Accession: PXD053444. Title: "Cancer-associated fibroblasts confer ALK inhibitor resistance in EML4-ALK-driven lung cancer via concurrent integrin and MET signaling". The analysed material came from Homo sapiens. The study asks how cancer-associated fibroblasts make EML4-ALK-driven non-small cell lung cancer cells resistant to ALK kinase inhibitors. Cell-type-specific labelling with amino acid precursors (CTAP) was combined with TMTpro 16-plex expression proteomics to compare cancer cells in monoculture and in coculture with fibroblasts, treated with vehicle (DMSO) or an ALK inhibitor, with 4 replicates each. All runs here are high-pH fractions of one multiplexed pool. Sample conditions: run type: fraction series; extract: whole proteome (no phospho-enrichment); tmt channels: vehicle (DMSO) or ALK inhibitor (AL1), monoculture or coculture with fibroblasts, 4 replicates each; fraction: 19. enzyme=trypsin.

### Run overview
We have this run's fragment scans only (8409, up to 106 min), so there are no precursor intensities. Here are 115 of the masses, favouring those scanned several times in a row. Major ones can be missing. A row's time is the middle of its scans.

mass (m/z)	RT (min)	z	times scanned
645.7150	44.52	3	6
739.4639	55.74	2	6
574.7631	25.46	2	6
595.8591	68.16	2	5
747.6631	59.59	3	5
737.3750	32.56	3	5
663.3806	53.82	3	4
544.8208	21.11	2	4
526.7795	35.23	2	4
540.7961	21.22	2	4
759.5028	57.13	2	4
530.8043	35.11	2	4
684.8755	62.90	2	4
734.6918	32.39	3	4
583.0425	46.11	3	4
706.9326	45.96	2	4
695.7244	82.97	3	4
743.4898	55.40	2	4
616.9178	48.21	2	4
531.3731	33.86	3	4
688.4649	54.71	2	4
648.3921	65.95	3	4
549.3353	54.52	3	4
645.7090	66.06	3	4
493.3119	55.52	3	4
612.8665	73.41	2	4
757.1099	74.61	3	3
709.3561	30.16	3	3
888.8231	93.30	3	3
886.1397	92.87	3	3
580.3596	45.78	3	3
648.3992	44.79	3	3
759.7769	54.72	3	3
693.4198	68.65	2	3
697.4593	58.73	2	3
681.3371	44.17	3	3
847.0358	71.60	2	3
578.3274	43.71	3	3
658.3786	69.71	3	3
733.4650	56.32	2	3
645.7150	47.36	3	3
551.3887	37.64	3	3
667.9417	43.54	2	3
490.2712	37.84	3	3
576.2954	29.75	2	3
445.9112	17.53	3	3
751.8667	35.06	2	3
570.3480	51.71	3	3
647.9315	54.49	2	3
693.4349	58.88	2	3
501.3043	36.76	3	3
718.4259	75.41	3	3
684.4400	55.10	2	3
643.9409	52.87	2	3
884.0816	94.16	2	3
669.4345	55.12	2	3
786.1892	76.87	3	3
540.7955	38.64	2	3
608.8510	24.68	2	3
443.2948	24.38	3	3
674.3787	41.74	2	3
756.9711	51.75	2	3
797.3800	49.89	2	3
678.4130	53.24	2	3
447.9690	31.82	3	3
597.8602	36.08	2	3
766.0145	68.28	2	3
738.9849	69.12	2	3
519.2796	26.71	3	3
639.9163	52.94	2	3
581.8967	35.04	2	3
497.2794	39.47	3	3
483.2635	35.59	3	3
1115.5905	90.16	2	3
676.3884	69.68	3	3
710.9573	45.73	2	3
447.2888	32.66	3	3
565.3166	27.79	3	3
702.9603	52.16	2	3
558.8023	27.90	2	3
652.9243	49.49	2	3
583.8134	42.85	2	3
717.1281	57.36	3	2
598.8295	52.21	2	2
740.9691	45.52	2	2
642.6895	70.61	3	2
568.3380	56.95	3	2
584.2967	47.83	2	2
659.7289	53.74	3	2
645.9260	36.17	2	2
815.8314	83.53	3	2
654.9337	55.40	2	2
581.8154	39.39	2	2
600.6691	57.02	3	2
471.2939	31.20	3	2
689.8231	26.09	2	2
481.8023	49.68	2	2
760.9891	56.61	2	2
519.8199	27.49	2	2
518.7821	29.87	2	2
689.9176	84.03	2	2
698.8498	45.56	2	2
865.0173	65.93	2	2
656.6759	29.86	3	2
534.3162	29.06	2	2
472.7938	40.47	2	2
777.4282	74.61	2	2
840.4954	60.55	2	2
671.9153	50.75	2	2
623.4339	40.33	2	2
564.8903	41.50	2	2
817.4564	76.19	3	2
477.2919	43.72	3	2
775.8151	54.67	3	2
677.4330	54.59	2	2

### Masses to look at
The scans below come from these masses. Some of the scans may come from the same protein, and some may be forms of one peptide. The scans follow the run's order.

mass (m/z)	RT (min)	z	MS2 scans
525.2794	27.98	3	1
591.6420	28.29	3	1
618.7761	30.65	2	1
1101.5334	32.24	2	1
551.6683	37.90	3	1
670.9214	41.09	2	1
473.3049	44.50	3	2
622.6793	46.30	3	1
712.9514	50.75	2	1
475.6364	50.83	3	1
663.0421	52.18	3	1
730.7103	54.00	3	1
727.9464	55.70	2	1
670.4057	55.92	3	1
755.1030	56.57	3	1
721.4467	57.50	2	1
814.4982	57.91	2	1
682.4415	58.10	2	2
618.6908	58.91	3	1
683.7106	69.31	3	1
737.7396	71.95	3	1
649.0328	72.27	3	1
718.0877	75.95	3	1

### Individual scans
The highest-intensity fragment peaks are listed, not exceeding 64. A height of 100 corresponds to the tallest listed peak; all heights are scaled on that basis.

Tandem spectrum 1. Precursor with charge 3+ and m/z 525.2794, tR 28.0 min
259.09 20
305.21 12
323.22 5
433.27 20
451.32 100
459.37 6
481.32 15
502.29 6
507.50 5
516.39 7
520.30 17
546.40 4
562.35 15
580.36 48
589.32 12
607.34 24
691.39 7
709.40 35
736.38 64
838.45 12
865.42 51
Rank 1: [TMTpro]-QSSEEEEK[TMTpro] 99%
Source protein: Zinc transporter SLC39A7 (SLC39A7, Q92504)
Marked peaks:
259.09 20 int EE
305.21 12 whole tag
323.22 5 ?
433.27 20 b1
451.32 100 y1
459.37 6 ?
481.32 15 ?
502.29 6 b2-H2O
507.50 5 ?
516.39 7 ?
520.30 17 b2
546.40 4 ?
562.35 15 y2-H2O
580.36 48 y2
589.32 12 b3-H2O
607.34 24 b3
691.39 7 y3-H2O
709.40 35 y3
736.38 64 b4
838.45 12 y4
865.42 51 b5

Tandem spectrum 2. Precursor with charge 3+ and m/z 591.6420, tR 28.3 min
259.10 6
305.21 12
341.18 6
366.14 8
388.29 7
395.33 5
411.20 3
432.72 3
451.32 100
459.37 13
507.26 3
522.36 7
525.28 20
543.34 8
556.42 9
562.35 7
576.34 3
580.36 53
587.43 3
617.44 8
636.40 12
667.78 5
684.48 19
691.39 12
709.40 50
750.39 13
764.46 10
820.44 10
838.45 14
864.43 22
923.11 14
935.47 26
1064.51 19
Rank 1: DGPVRPQNAEEEK[TMTpro] 99%
Source protein: Zinc transporter SLC39A7 (SLC39A7, Q92504)
Marked peaks:
259.10 6 ?
305.21 12 whole tag
341.18 6 ?
366.14 8 ?
388.29 7 ?
395.33 5 ?
411.20 3 int PQNA
432.72 3 b8++
451.32 100 y1
459.37 13 ?
507.26 3 ?
522.36 7 ?
525.28 20 b5
543.34 8 ?
556.42 9 ?
562.35 7 y2-H2O
576.34 3 ?
580.36 53 y2
587.43 3 ?
617.44 8 ?
636.40 12 ?
667.78 5 ?
684.48 19 ?
691.39 12 y3-H2O
709.40 50 y3
750.39 13 b7
764.46 10 ?
820.44 10 y4-H2O
838.45 14 y4
864.43 22 b8
923.11 14 ?
935.47 26 b9
1064.51 19 b10

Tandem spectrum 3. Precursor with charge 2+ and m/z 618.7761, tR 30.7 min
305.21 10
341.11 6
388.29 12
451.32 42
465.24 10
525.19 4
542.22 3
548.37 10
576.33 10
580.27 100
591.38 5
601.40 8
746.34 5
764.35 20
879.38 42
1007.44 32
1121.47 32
Rank 1: [TMTpro]-C[Carbamidomethyl]DPSDQNP 99%
Source protein: Sorbitol dehydrogenase (SORD, Q00796)
Marked peaks:
305.21 10 whole tag
341.11 6 ?
388.29 12 ?
451.32 42 ?
465.24 10 b1
525.19 4 ?
542.22 3 y5-H2O
548.37 10 ?
576.33 10 ?
580.27 100 b2
591.38 5 ?
601.40 8 ?
746.34 5 b4-H2O
764.35 20 b4
879.38 42 b5
1007.44 32 b6
1121.47 32 b7

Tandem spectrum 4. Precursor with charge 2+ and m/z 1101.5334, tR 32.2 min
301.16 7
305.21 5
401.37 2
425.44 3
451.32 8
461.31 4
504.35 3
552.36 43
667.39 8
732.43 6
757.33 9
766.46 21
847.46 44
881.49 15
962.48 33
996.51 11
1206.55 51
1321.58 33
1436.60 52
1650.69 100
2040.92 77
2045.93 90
Rank 1: [TMTpro]-RAAEDDEDDDVDTK[TMTpro] 99%
Source protein: Prothymosin alpha (PTMA, P06454)
Marked peaks:
301.16 7 ?
305.21 5 whole tag
401.37 2 ?
425.44 3 ?
451.32 8 y1
461.31 4 b1
504.35 3 a2
552.36 43 y2
667.39 8 y3
732.43 6 b4
757.33 9 ?
766.46 21 y4
847.46 44 b5
881.49 15 y5
962.48 33 b6
996.51 11 y6
1206.55 51 b8
1321.58 33 b9
1436.60 52 b10
1650.69 100 b12
2040.92 77 ?
2045.93 90 ?

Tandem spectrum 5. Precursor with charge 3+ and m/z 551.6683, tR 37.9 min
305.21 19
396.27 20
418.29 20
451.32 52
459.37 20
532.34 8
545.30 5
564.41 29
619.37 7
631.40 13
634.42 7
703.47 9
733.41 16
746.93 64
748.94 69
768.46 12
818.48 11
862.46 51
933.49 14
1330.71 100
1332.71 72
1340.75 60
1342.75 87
Rank 1: [TMTpro]-LNSNEARLK[TMTpro] 99%
Source protein: DNA-dependent protein kinase catalytic subunit (PRKDC, P78527)
Marked peaks:
305.21 19 whole tag
396.27 20 y4++
418.29 20 b1
451.32 52 y1
459.37 20 ?
532.34 8 b2
545.30 5 b7++
564.41 29 y2
619.37 7 b3
631.40 13 ?
634.42 7 ?
703.47 9 y3-NH3
733.41 16 b4
746.93 64 ?
748.94 69 ?
768.46 12 ?
818.48 11 ?
862.46 51 b5
933.49 14 b6
1330.71 100 ?
1332.71 72 ?
1340.75 60 ?
1342.75 87 ?

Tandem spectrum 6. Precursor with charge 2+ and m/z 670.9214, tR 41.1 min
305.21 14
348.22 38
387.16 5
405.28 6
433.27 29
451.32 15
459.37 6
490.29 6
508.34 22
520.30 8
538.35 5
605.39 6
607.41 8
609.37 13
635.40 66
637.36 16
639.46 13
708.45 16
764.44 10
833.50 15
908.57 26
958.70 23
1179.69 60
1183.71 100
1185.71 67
Rank 1: [TMTpro]-QSLTVGK[TMTpro] 99%
Source protein: Fibronectin type-III domain-containing protein 3A (FNDC3A, Q9Y2H6)
Marked peaks:
305.21 14 whole tag
348.22 38 ?
387.16 5 ?
405.28 6 ?
433.27 29 b1
451.32 15 y1
459.37 6 ?
490.29 6 ?
508.34 22 y2
520.30 8 b2
538.35 5 ?
605.39 6 a3
607.41 8 y3
609.37 13 ?
635.40 66 ?
637.36 16 ?
639.46 13 ?
708.45 16 y4
764.44 10 ?
833.50 15 b5
908.57 26 y6
958.70 23 ?
1179.69 60 ?
1183.71 100 ?
1185.71 67 ?

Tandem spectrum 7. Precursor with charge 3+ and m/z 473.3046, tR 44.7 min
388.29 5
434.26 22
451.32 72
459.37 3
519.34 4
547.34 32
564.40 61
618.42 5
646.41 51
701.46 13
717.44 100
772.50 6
Rank 1: [TMTpro]-ELVAHLK[TMTpro] 99%
Source protein: Endoglin (ENG, P17813)
Marked peaks:
388.29 5 ?
434.26 22 b1
451.32 72 y1
459.37 3 ?
519.34 4 a2
547.34 32 b2
564.40 61 y2
618.42 5 a3
646.41 51 b3
701.46 13 y3
717.44 100 b4
772.50 6 y4

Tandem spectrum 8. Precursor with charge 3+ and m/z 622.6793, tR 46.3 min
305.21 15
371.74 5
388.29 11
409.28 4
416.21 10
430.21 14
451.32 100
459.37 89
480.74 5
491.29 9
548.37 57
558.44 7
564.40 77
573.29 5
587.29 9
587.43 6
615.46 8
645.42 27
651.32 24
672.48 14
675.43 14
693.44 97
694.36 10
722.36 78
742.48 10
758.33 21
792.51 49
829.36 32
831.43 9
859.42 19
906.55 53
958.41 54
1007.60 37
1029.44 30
Rank 1: [TMTpro]-WC[Carbamidomethyl]AHTNVELK[TMTpro] 99%
Source protein: DNA-dependent protein kinase catalytic subunit (PRKDC, P78527)
Marked peaks:
305.21 15 ?
371.74 5 ?
388.29 11 ?
409.28 4 ?
416.21 10 ?
430.21 14 b4++
451.32 100 y1
459.37 89 ?
480.74 5 b5++
491.29 9 b1
548.37 57 ?
558.44 7 ?
564.40 77 y2
573.29 5 ?
587.29 9 b7++
587.43 6 ?
615.46 8 ?
645.42 27 ?
651.32 24 b2
672.48 14 ?
675.43 14 y3-H2O
693.44 97 y3
694.36 10 a3
722.36 78 b3
742.48 10 ?
758.33 21 ?
792.51 49 y4
829.36 32 ?
831.43 9 a4
859.42 19 b4
906.55 53 y5
958.41 54 ?
1007.60 37 y6
1029.44 30 ?

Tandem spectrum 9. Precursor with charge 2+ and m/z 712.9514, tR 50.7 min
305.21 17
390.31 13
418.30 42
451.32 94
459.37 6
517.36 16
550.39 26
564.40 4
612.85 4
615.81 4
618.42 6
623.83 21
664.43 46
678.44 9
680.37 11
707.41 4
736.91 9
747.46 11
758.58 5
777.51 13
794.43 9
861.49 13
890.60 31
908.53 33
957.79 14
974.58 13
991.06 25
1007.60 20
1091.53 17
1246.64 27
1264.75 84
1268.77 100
Rank 1: [TMTpro]-LVTENLK[TMTpro] 99%
Source protein: Anoctamin-10 (ANO10, Q9NW15)
Marked peaks:
305.21 17 whole tag
390.31 13 a1
418.30 42 b1
451.32 94 y1
459.37 6 ?
517.36 16 b2
550.39 26 ?
564.40 4 y2
612.85 4 ?
615.81 4 ?
618.42 6 b3
623.83 21 ?
664.43 46 ?
678.44 9 y3
680.37 11 ?
707.41 4 ?
736.91 9 ?
747.46 11 b4
758.58 5 ?
777.51 13 ?
794.43 9 ?
861.49 13 b5
890.60 31 ?
908.53 33 y5
957.79 14 ?
974.58 13 b6
991.06 25 ?
1007.60 20 y6
1091.53 17 ?
1246.64 27 ?
1264.75 84 ?
1268.77 100 ?

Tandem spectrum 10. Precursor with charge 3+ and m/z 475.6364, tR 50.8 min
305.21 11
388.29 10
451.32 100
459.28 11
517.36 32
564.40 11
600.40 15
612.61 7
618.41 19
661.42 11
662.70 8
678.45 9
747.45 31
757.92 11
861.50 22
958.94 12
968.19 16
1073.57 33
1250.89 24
The same neutral mass as scan 9, in a different charge state and at about the same time. Recurring here: scan 9's b2, b3, b4, b5, y1, y2 and y3.
Rank 1: [TMTpro]-LVTENLK[TMTpro] 99%
Source protein: Anoctamin-10 (ANO10, Q9NW15)
Marked peaks:
305.21 11 whole tag
388.29 10 ?
451.32 100 y1
459.28 11 ?
517.36 32 b2
564.40 11 y2
600.40 15 b3-H2O
612.61 7 ?
618.41 19 b3
661.42 11 y3-NH3
662.70 8 ?
678.45 9 y3
747.45 31 b4
757.92 11 ?
861.50 22 b5
958.94 12 ?
968.19 16 ?
1073.57 33 ?
1250.89 24 ?

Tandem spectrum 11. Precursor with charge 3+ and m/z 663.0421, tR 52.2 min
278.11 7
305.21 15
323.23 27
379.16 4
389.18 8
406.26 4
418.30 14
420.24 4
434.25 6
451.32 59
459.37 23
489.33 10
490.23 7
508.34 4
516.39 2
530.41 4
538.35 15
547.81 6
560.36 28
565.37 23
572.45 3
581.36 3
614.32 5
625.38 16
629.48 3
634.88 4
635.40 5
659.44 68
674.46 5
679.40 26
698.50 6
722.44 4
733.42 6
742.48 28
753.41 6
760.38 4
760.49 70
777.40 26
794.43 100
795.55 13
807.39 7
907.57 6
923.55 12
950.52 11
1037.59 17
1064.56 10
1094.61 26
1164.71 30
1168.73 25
Rank 1: [TMTpro]-LAAVTYNGVDNNK[TMTpro] 99%
Source protein: Septin-7 (SEPTIN7, Q16181)
Marked peaks:
278.11 7 int YN
305.21 15 whole tag
323.23 27 ?
379.16 4 ?
389.18 8 ?
406.26 4 ?
418.30 14 b1
420.24 4 ?
434.25 6 ?
451.32 59 y1
459.37 23 ?
489.33 10 b2
490.23 7 ?
508.34 4 ?
516.39 2 ?
530.41 4 ?
538.35 15 ?
547.81 6 ?
560.36 28 ?
565.37 23 y2
572.45 3 ?
581.36 3 ?
614.32 5 y8++
625.38 16 ?
629.48 3 ?
634.88 4 ?
635.40 5 ?
659.44 68 b4
674.46 5 ?
679.40 26 y3
698.50 6 ?
722.44 4 ?
733.42 6 ?
742.48 28 b5-H2O
753.41 6 ?
760.38 4 ?
760.49 70 b5
777.40 26 y4-NH3
794.43 100 y4
795.55 13 ?
807.39 7 ?
907.57 6 ?
923.55 12 b6
950.52 11 y6
1037.59 17 b7
1064.56 10 y7
1094.61 26 b8
1164.71 30 ?
1168.73 25 ?

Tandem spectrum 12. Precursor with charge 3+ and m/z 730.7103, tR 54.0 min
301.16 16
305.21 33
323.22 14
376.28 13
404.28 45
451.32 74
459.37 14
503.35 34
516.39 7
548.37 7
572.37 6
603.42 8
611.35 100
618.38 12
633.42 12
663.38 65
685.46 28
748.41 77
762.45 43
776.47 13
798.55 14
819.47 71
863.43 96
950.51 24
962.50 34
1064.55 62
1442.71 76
Rank 1: [TMTpro]-VVC[Carbamidomethyl]VGMNYVDHC[Carbamidomethyl]K[TMTpro] selected as M+1 99%
Source protein: Oxaloacetate tautomerase FAHD2B, mitochondrial (FAHD2B, Q6P2I3) (or a close relative)
Marked peaks:
301.16 16 ?
305.21 33 whole tag
323.22 14 ?
376.28 13 a1
404.28 45 b1
451.32 74 y1
459.37 14 ?
503.35 34 b2
516.39 7 ?
548.37 7 ?
572.37 6 ?
603.42 8 ?
611.35 100 y2
618.38 12 ?
633.42 12 ?
663.38 65 b3
685.46 28 ?
748.41 77 y3
762.45 43 b4
776.47 13 ?
798.55 14 ?
819.47 71 b5
863.43 96 y4
950.51 24 b6
962.50 34 y5
1064.55 62 b7
1442.71 76 ?

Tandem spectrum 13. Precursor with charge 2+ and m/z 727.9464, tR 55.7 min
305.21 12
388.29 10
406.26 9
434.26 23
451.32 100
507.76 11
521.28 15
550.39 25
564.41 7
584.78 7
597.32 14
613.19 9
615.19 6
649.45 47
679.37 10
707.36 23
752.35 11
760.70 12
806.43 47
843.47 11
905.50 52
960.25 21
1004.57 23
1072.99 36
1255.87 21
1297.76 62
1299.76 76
Rank 1: [TMTpro]-ESWVVVK[TMTpro] 99%
Source protein: RUS family member 1 (RUSF1, Q96GQ5)
Marked peaks:
305.21 12 whole tag
388.29 10 ?
406.26 9 a1
434.26 23 b1
451.32 100 y1
507.76 11 ?
521.28 15 b2
550.39 25 y2
564.41 7 ?
584.78 7 ?
597.32 14 ?
613.19 9 ?
615.19 6 ?
649.45 47 y3
679.37 10 a3
707.36 23 b3
752.35 11 ?
760.70 12 ?
806.43 47 b4
843.47 11 ?
905.50 52 b5
960.25 21 ?
1004.57 23 b6
1072.99 36 ?
1255.87 21 ?
1297.76 62 ?
1299.76 76 ?

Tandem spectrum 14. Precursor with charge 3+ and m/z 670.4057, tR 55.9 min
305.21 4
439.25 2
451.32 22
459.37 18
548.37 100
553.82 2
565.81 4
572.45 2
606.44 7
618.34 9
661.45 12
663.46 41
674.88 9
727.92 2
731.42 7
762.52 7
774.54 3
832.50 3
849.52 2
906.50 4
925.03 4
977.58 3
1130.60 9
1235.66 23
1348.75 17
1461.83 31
Rank 1: [TMTpro]-RGFLAQEELLPK[TMTpro] 99%
Source protein: Merlin (NF2, P35240)
Marked peaks:
305.21 4 whole tag
439.25 2 ?
451.32 22 y1
459.37 18 ?
548.37 100 y2
553.82 2 b7++
565.81 4 ?
572.45 2 ?
606.44 7 ?
618.34 9 b8++
661.45 12 y3
663.46 41 ?
674.88 9 b9++
727.92 2 ?
731.42 7 b10++
762.52 7 ?
774.54 3 y4
832.50 3 b5-NH3
849.52 2 b5
906.50 4 ?
925.03 4 ?
977.58 3 b6
1130.60 9 ?
1235.66 23 b8
1348.75 17 b9
1461.83 31 b10

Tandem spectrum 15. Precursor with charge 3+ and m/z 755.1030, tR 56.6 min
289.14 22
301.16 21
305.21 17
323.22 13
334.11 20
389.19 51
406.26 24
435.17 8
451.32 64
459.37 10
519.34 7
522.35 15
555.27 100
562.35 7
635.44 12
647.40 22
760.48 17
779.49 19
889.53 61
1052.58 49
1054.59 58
Rank 1: [TMTpro]-TLQLEYRFETVQK[TMTpro] 99%
Source protein: Copine-1 (CPNE1, Q99829)
Marked peaks:
289.14 22 ?
301.16 21 ?
305.21 17 whole tag
323.22 13 ?
334.11 20 ?
389.19 51 ?
406.26 24 b1
435.17 8 ?
451.32 64 y1
459.37 10 ?
519.34 7 b2
522.35 15 ?
555.27 100 ?
562.35 7 y2-NH3
635.44 12 ?
647.40 22 b3
760.48 17 b4
779.49 19 y4
889.53 61 b5
1052.58 49 b6
1054.59 58 ?

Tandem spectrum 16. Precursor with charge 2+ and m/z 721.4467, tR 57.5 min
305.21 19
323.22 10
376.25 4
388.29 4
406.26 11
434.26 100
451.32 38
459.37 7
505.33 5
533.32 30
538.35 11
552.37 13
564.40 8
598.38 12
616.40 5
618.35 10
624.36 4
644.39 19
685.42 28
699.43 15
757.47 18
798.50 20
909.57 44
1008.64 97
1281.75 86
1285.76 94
Rank 1: [TMTpro]-EPIIFSK[TMTpro] 85%
Source protein: Oxaloacetate tautomerase FAHD2B, mitochondrial (FAHD2B, Q6P2I3) (or a close relative)
Marked peaks:
305.21 19 whole tag
323.22 10 ?
376.25 4 ?
388.29 4 ?
406.26 11 a1
434.26 100 b1
451.32 38 y1
459.37 7 ?
505.33 5 ?
533.32 30 ?
538.35 11 y2
552.37 13 ?
564.40 8 ?
598.38 12 ?
616.40 5 a3
618.35 10 ?
624.36 4 ?
644.39 19 b3
685.42 28 y3
699.43 15 ?
757.47 18 b4
798.50 20 y4
909.57 44 ?
1008.64 97 y6
1281.75 86 ?
1285.76 94 ?

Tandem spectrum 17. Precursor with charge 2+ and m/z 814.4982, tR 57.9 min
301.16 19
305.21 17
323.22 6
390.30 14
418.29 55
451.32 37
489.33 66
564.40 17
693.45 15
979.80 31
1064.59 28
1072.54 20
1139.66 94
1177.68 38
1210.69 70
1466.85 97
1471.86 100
Rank 1: [TMTpro]-IAPYSVEIK[TMTpro] 99%
Source protein: DNA-dependent protein kinase catalytic subunit (PRKDC, P78527)
Marked peaks:
301.16 19 ?
305.21 17 whole tag
323.22 6 ?
390.30 14 a1
418.29 55 b1
451.32 37 y1
489.33 66 b2
564.40 17 y2
693.45 15 y3
979.80 31 ?
1064.59 28 b7
1072.54 20 ?
1139.66 94 y7
1177.68 38 b8
1210.69 70 y8
1466.85 97 ?
1471.86 100 ?

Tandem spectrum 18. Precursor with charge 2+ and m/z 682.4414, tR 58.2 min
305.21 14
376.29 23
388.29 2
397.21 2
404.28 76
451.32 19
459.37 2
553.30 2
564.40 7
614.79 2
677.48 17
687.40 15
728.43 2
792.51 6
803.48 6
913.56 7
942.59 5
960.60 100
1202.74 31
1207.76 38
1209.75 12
Rank 1: [TMTpro]-VPADLLK[TMTpro] 99%
Source protein: DNA-dependent protein kinase catalytic subunit (PRKDC, P78527) (or a close relative)
Marked peaks:
305.21 14 whole tag
376.29 23 a1
388.29 2 ?
397.21 2 int PADL
404.28 76 b1
451.32 19 y1
459.37 2 ?
553.30 2 ?
564.40 7 y2
614.79 2 ?
677.48 17 y3
687.40 15 b4
728.43 2 ?
792.51 6 y4
803.48 6 ?
913.56 7 b6
942.59 5 y6-H2O
960.60 100 y6
1202.74 31 ?
1207.76 38 ?
1209.75 12 ?

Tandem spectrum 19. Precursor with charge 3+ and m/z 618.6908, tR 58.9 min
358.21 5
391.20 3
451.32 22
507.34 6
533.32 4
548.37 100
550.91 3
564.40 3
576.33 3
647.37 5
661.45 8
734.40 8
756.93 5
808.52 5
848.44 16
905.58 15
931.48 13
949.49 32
Rank 1: [TMTpro]-IDNSNTPFLPK[TMTpro] 99%
Source protein: Exosome complex component 10 (EXOSC10, Q01780)
Marked peaks:
358.21 5 int PFL
391.20 3 ?
451.32 22 y1
507.34 6 ?
533.32 4 b2
548.37 100 y2
550.91 3 ?
564.40 3 ?
576.33 3 ?
647.37 5 b3
661.45 8 y3
734.40 8 b4
756.93 5 ?
808.52 5 y4
848.44 16 b5
905.58 15 y5
931.48 13 b6-H2O
949.49 32 b6

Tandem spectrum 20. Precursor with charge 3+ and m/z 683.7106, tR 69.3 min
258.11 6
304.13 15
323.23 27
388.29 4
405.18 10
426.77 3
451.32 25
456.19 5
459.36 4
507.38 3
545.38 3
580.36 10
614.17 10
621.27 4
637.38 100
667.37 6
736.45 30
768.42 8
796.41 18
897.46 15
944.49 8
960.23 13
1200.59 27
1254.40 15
Rank 1: no confident match

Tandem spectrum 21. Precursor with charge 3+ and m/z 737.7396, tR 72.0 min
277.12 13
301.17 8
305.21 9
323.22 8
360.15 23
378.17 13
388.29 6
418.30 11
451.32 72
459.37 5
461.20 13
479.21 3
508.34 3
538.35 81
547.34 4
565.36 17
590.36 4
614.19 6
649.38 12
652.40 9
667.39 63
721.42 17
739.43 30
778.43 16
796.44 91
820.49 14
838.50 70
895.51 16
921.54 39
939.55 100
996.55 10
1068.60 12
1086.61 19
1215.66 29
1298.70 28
Rank 1: [TMTpro]-LFSSVTFETVEESK[TMTpro] 99%
Source protein: Exportin-5 (XPO5, Q9HAV4)
Marked peaks:
277.12 13 int FE
301.17 8 ?
305.21 9 whole tag
323.22 8 ?
360.15 23 int TFE-H2O
378.17 13 int TFE
388.29 6 ?
418.30 11 b1
451.32 72 y1
459.37 5 ?
461.20 13 ?
479.21 3 int TFET
508.34 3 ?
538.35 81 y2
547.34 4 ?
565.36 17 b2
590.36 4 ?
614.19 6 ?
649.38 12 y3-H2O
652.40 9 b3
667.39 63 y3
721.42 17 b4-H2O
739.43 30 b4
778.43 16 y4-H2O
796.44 91 y4
820.49 14 b5-H2O
838.50 70 b5
895.51 16 y5
921.54 39 b6-H2O
939.55 100 b6
996.55 10 y6
1068.60 12 b7-H2O
1086.61 19 b7
1215.66 29 b8
1298.70 28 b9-H2O

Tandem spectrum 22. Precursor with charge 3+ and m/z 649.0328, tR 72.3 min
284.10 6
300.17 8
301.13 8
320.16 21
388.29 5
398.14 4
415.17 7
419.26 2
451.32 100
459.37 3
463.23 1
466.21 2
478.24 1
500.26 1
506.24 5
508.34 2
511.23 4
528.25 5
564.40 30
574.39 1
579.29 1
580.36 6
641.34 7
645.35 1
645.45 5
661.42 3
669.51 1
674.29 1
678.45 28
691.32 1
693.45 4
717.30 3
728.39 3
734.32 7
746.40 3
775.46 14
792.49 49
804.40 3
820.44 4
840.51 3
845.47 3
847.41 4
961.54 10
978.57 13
Rank 1: [TMTpro]-NPETVMQFLEK[TMTpro] selected as M+1 99%
Source protein: Mitochondrial intermediate peptidase (MIPEP, Q99797)
Marked peaks:
284.10 6 ?
300.17 8 ?
301.13 8 ?
320.16 21 ?
388.29 5 ?
398.14 4 ?
415.17 7 ?
419.26 2 b1
451.32 100 y1
459.37 3 ?
463.23 1 ?
466.21 2 ?
478.24 1 ?
500.26 1 ?
506.24 5 int VMQF
508.34 2 ?
511.23 4 ?
528.25 5 ?
564.40 30 ?
574.39 1 ?
579.29 1 ?
580.36 6 y2
641.34 7 ?
645.35 1 b3
645.45 5 ?
661.42 3 ?
669.51 1 ?
674.29 1 ?
678.45 28 ?
691.32 1 ?
693.45 4 y3
717.30 3 ?
728.39 3 b4-H2O
734.32 7 ?
746.40 3 b4
775.46 14 ?
792.49 49 ?
804.40 3 ?
820.44 4 ?
840.51 3 y4
845.47 3 b5
847.41 4 ?
961.54 10 ?
978.57 13 ?

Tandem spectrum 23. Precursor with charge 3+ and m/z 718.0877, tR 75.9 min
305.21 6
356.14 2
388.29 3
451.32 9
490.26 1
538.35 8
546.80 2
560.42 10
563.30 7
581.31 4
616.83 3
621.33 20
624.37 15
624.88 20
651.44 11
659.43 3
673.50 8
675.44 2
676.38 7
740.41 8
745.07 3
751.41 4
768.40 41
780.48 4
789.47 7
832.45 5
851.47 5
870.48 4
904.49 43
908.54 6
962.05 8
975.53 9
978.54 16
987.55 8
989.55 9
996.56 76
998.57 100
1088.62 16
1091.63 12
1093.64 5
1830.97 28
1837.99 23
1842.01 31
Rank 1: [TMTpro]-EELIDAIRQELSK[TMTpro] 99%
Source protein: Protein enabled homolog (ENAH, Q8N8S7)
Marked peaks:
305.21 6 whole tag
356.14 2 ?
388.29 3 ?
451.32 9 y1
490.26 1 ?
538.35 8 y2
546.80 2 ?
560.42 10 ?
563.30 7 b2
581.31 4 ?
616.83 3 ?
621.33 20 ?
624.37 15 ?
624.88 20 y8++
651.44 11 y3
659.43 3 ?
673.50 8 ?
675.44 2 ?
676.38 7 b3
740.41 8 ?
745.07 3 ?
751.41 4 b10++
768.40 41 ?
780.48 4 y4
789.47 7 b4
832.45 5 ?
851.47 5 b12++
870.48 4 ?
904.49 43 b5
908.54 6 y5
962.05 8 ?
975.53 9 b6
978.54 16 ?
987.55 8 ?
989.55 9 ?
996.56 76 ?
998.57 100 ?
1088.62 16 b7
1091.63 12 ?
1093.64 5 ?
1830.97 28 ?
1837.99 23 ?
1842.01 31 ?

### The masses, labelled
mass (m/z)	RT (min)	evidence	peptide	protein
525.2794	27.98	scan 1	[TMTpro]-QSSEEEEK[TMTpro]	SLC39A7
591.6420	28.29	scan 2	DGPVRPQNAEEEK[TMTpro]	SLC39A7
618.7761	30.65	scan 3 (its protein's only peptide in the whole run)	[TMTpro]-C[Carbamidomethyl]DPSDQNP	SORD (rests on one peptide)
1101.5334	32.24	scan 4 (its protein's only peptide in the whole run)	[TMTpro]-RAAEDDEDDDVDTK[TMTpro]	PTMA (rests on one peptide)
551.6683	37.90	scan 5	[TMTpro]-LNSNEARLK[TMTpro]	PRKDC
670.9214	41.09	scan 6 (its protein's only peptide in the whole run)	[TMTpro]-QSLTVGK[TMTpro]	FNDC3A (rests on one peptide)
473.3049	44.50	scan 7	[TMTpro]-ELVAHLK[TMTpro]	ENG
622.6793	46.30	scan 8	[TMTpro]-WC[Carbamidomethyl]AHTNVELK[TMTpro]	PRKDC
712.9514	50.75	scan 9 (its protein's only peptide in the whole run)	[TMTpro]-LVTENLK[TMTpro]	ANO10 (rests on one peptide)
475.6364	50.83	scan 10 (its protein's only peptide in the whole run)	[TMTpro]-LVTENLK[TMTpro]	ANO10 (rests on one peptide)
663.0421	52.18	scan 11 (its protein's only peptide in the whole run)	[TMTpro]-LAAVTYNGVDNNK[TMTpro]	SEPTIN7 (rests on one peptide)
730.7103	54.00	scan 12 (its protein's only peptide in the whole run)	[TMTpro]-VVC[Carbamidomethyl]VGMNYVDHC[Carbamidomethyl]K[TMTpro] selected as M+1	FAHD2B (or a close relative) (rests on one peptide)
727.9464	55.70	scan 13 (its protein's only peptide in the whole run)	[TMTpro]-ESWVVVK[TMTpro]	RUSF1 (rests on one peptide)
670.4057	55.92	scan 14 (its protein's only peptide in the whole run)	[TMTpro]-RGFLAQEELLPK[TMTpro]	NF2 (rests on one peptide)
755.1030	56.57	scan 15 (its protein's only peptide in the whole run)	[TMTpro]-TLQLEYRFETVQK[TMTpro]	CPNE1 (rests on one peptide)
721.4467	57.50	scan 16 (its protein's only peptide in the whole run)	[TMTpro]-EPIIFSK[TMTpro]	FAHD2B (or a close relative) (rests on one peptide)
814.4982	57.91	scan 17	[TMTpro]-IAPYSVEIK[TMTpro]	PRKDC
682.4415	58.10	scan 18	[TMTpro]-VPADLLK[TMTpro]	PRKDC (or a close relative)
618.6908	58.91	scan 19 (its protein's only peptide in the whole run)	[TMTpro]-IDNSNTPFLPK[TMTpro]	EXOSC10 (rests on one peptide)
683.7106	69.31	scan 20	not assigned	-
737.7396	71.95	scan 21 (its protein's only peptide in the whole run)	[TMTpro]-LFSSVTFETVEESK[TMTpro]	XPO5 (rests on one peptide)
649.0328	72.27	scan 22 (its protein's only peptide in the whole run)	[TMTpro]-NPETVMQFLEK[TMTpro] selected as M+1	MIPEP (rests on one peptide)
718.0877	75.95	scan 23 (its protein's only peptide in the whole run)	[TMTpro]-EELIDAIRQELSK[TMTpro]	ENAH (rests on one peptide)

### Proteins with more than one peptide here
- Scans 1 and 2: 2 peptides of Zinc transporter SLC39A7 (SLC39A7, Q92504). These scans cover residues 274-281 and 298-310 of its 469 residues.
- Scans 5, 8, 17 and 18: 4 peptides of DNA-dependent protein kinase catalytic subunit (PRKDC, P78527). These scans cover residues 100-108, 300-309, 3456-3464 and 3878-3884 of its 4128 residues. 1 of the peptides could also come from a close relative.
- Scans 12 and 16: 2 peptides of Oxaloacetate tautomerase FAHD2B, mitochondrial (FAHD2B, Q6P2I3). These scans cover residues 108-120 and 129-135 of its 314 residues. Each could also come from a close relative.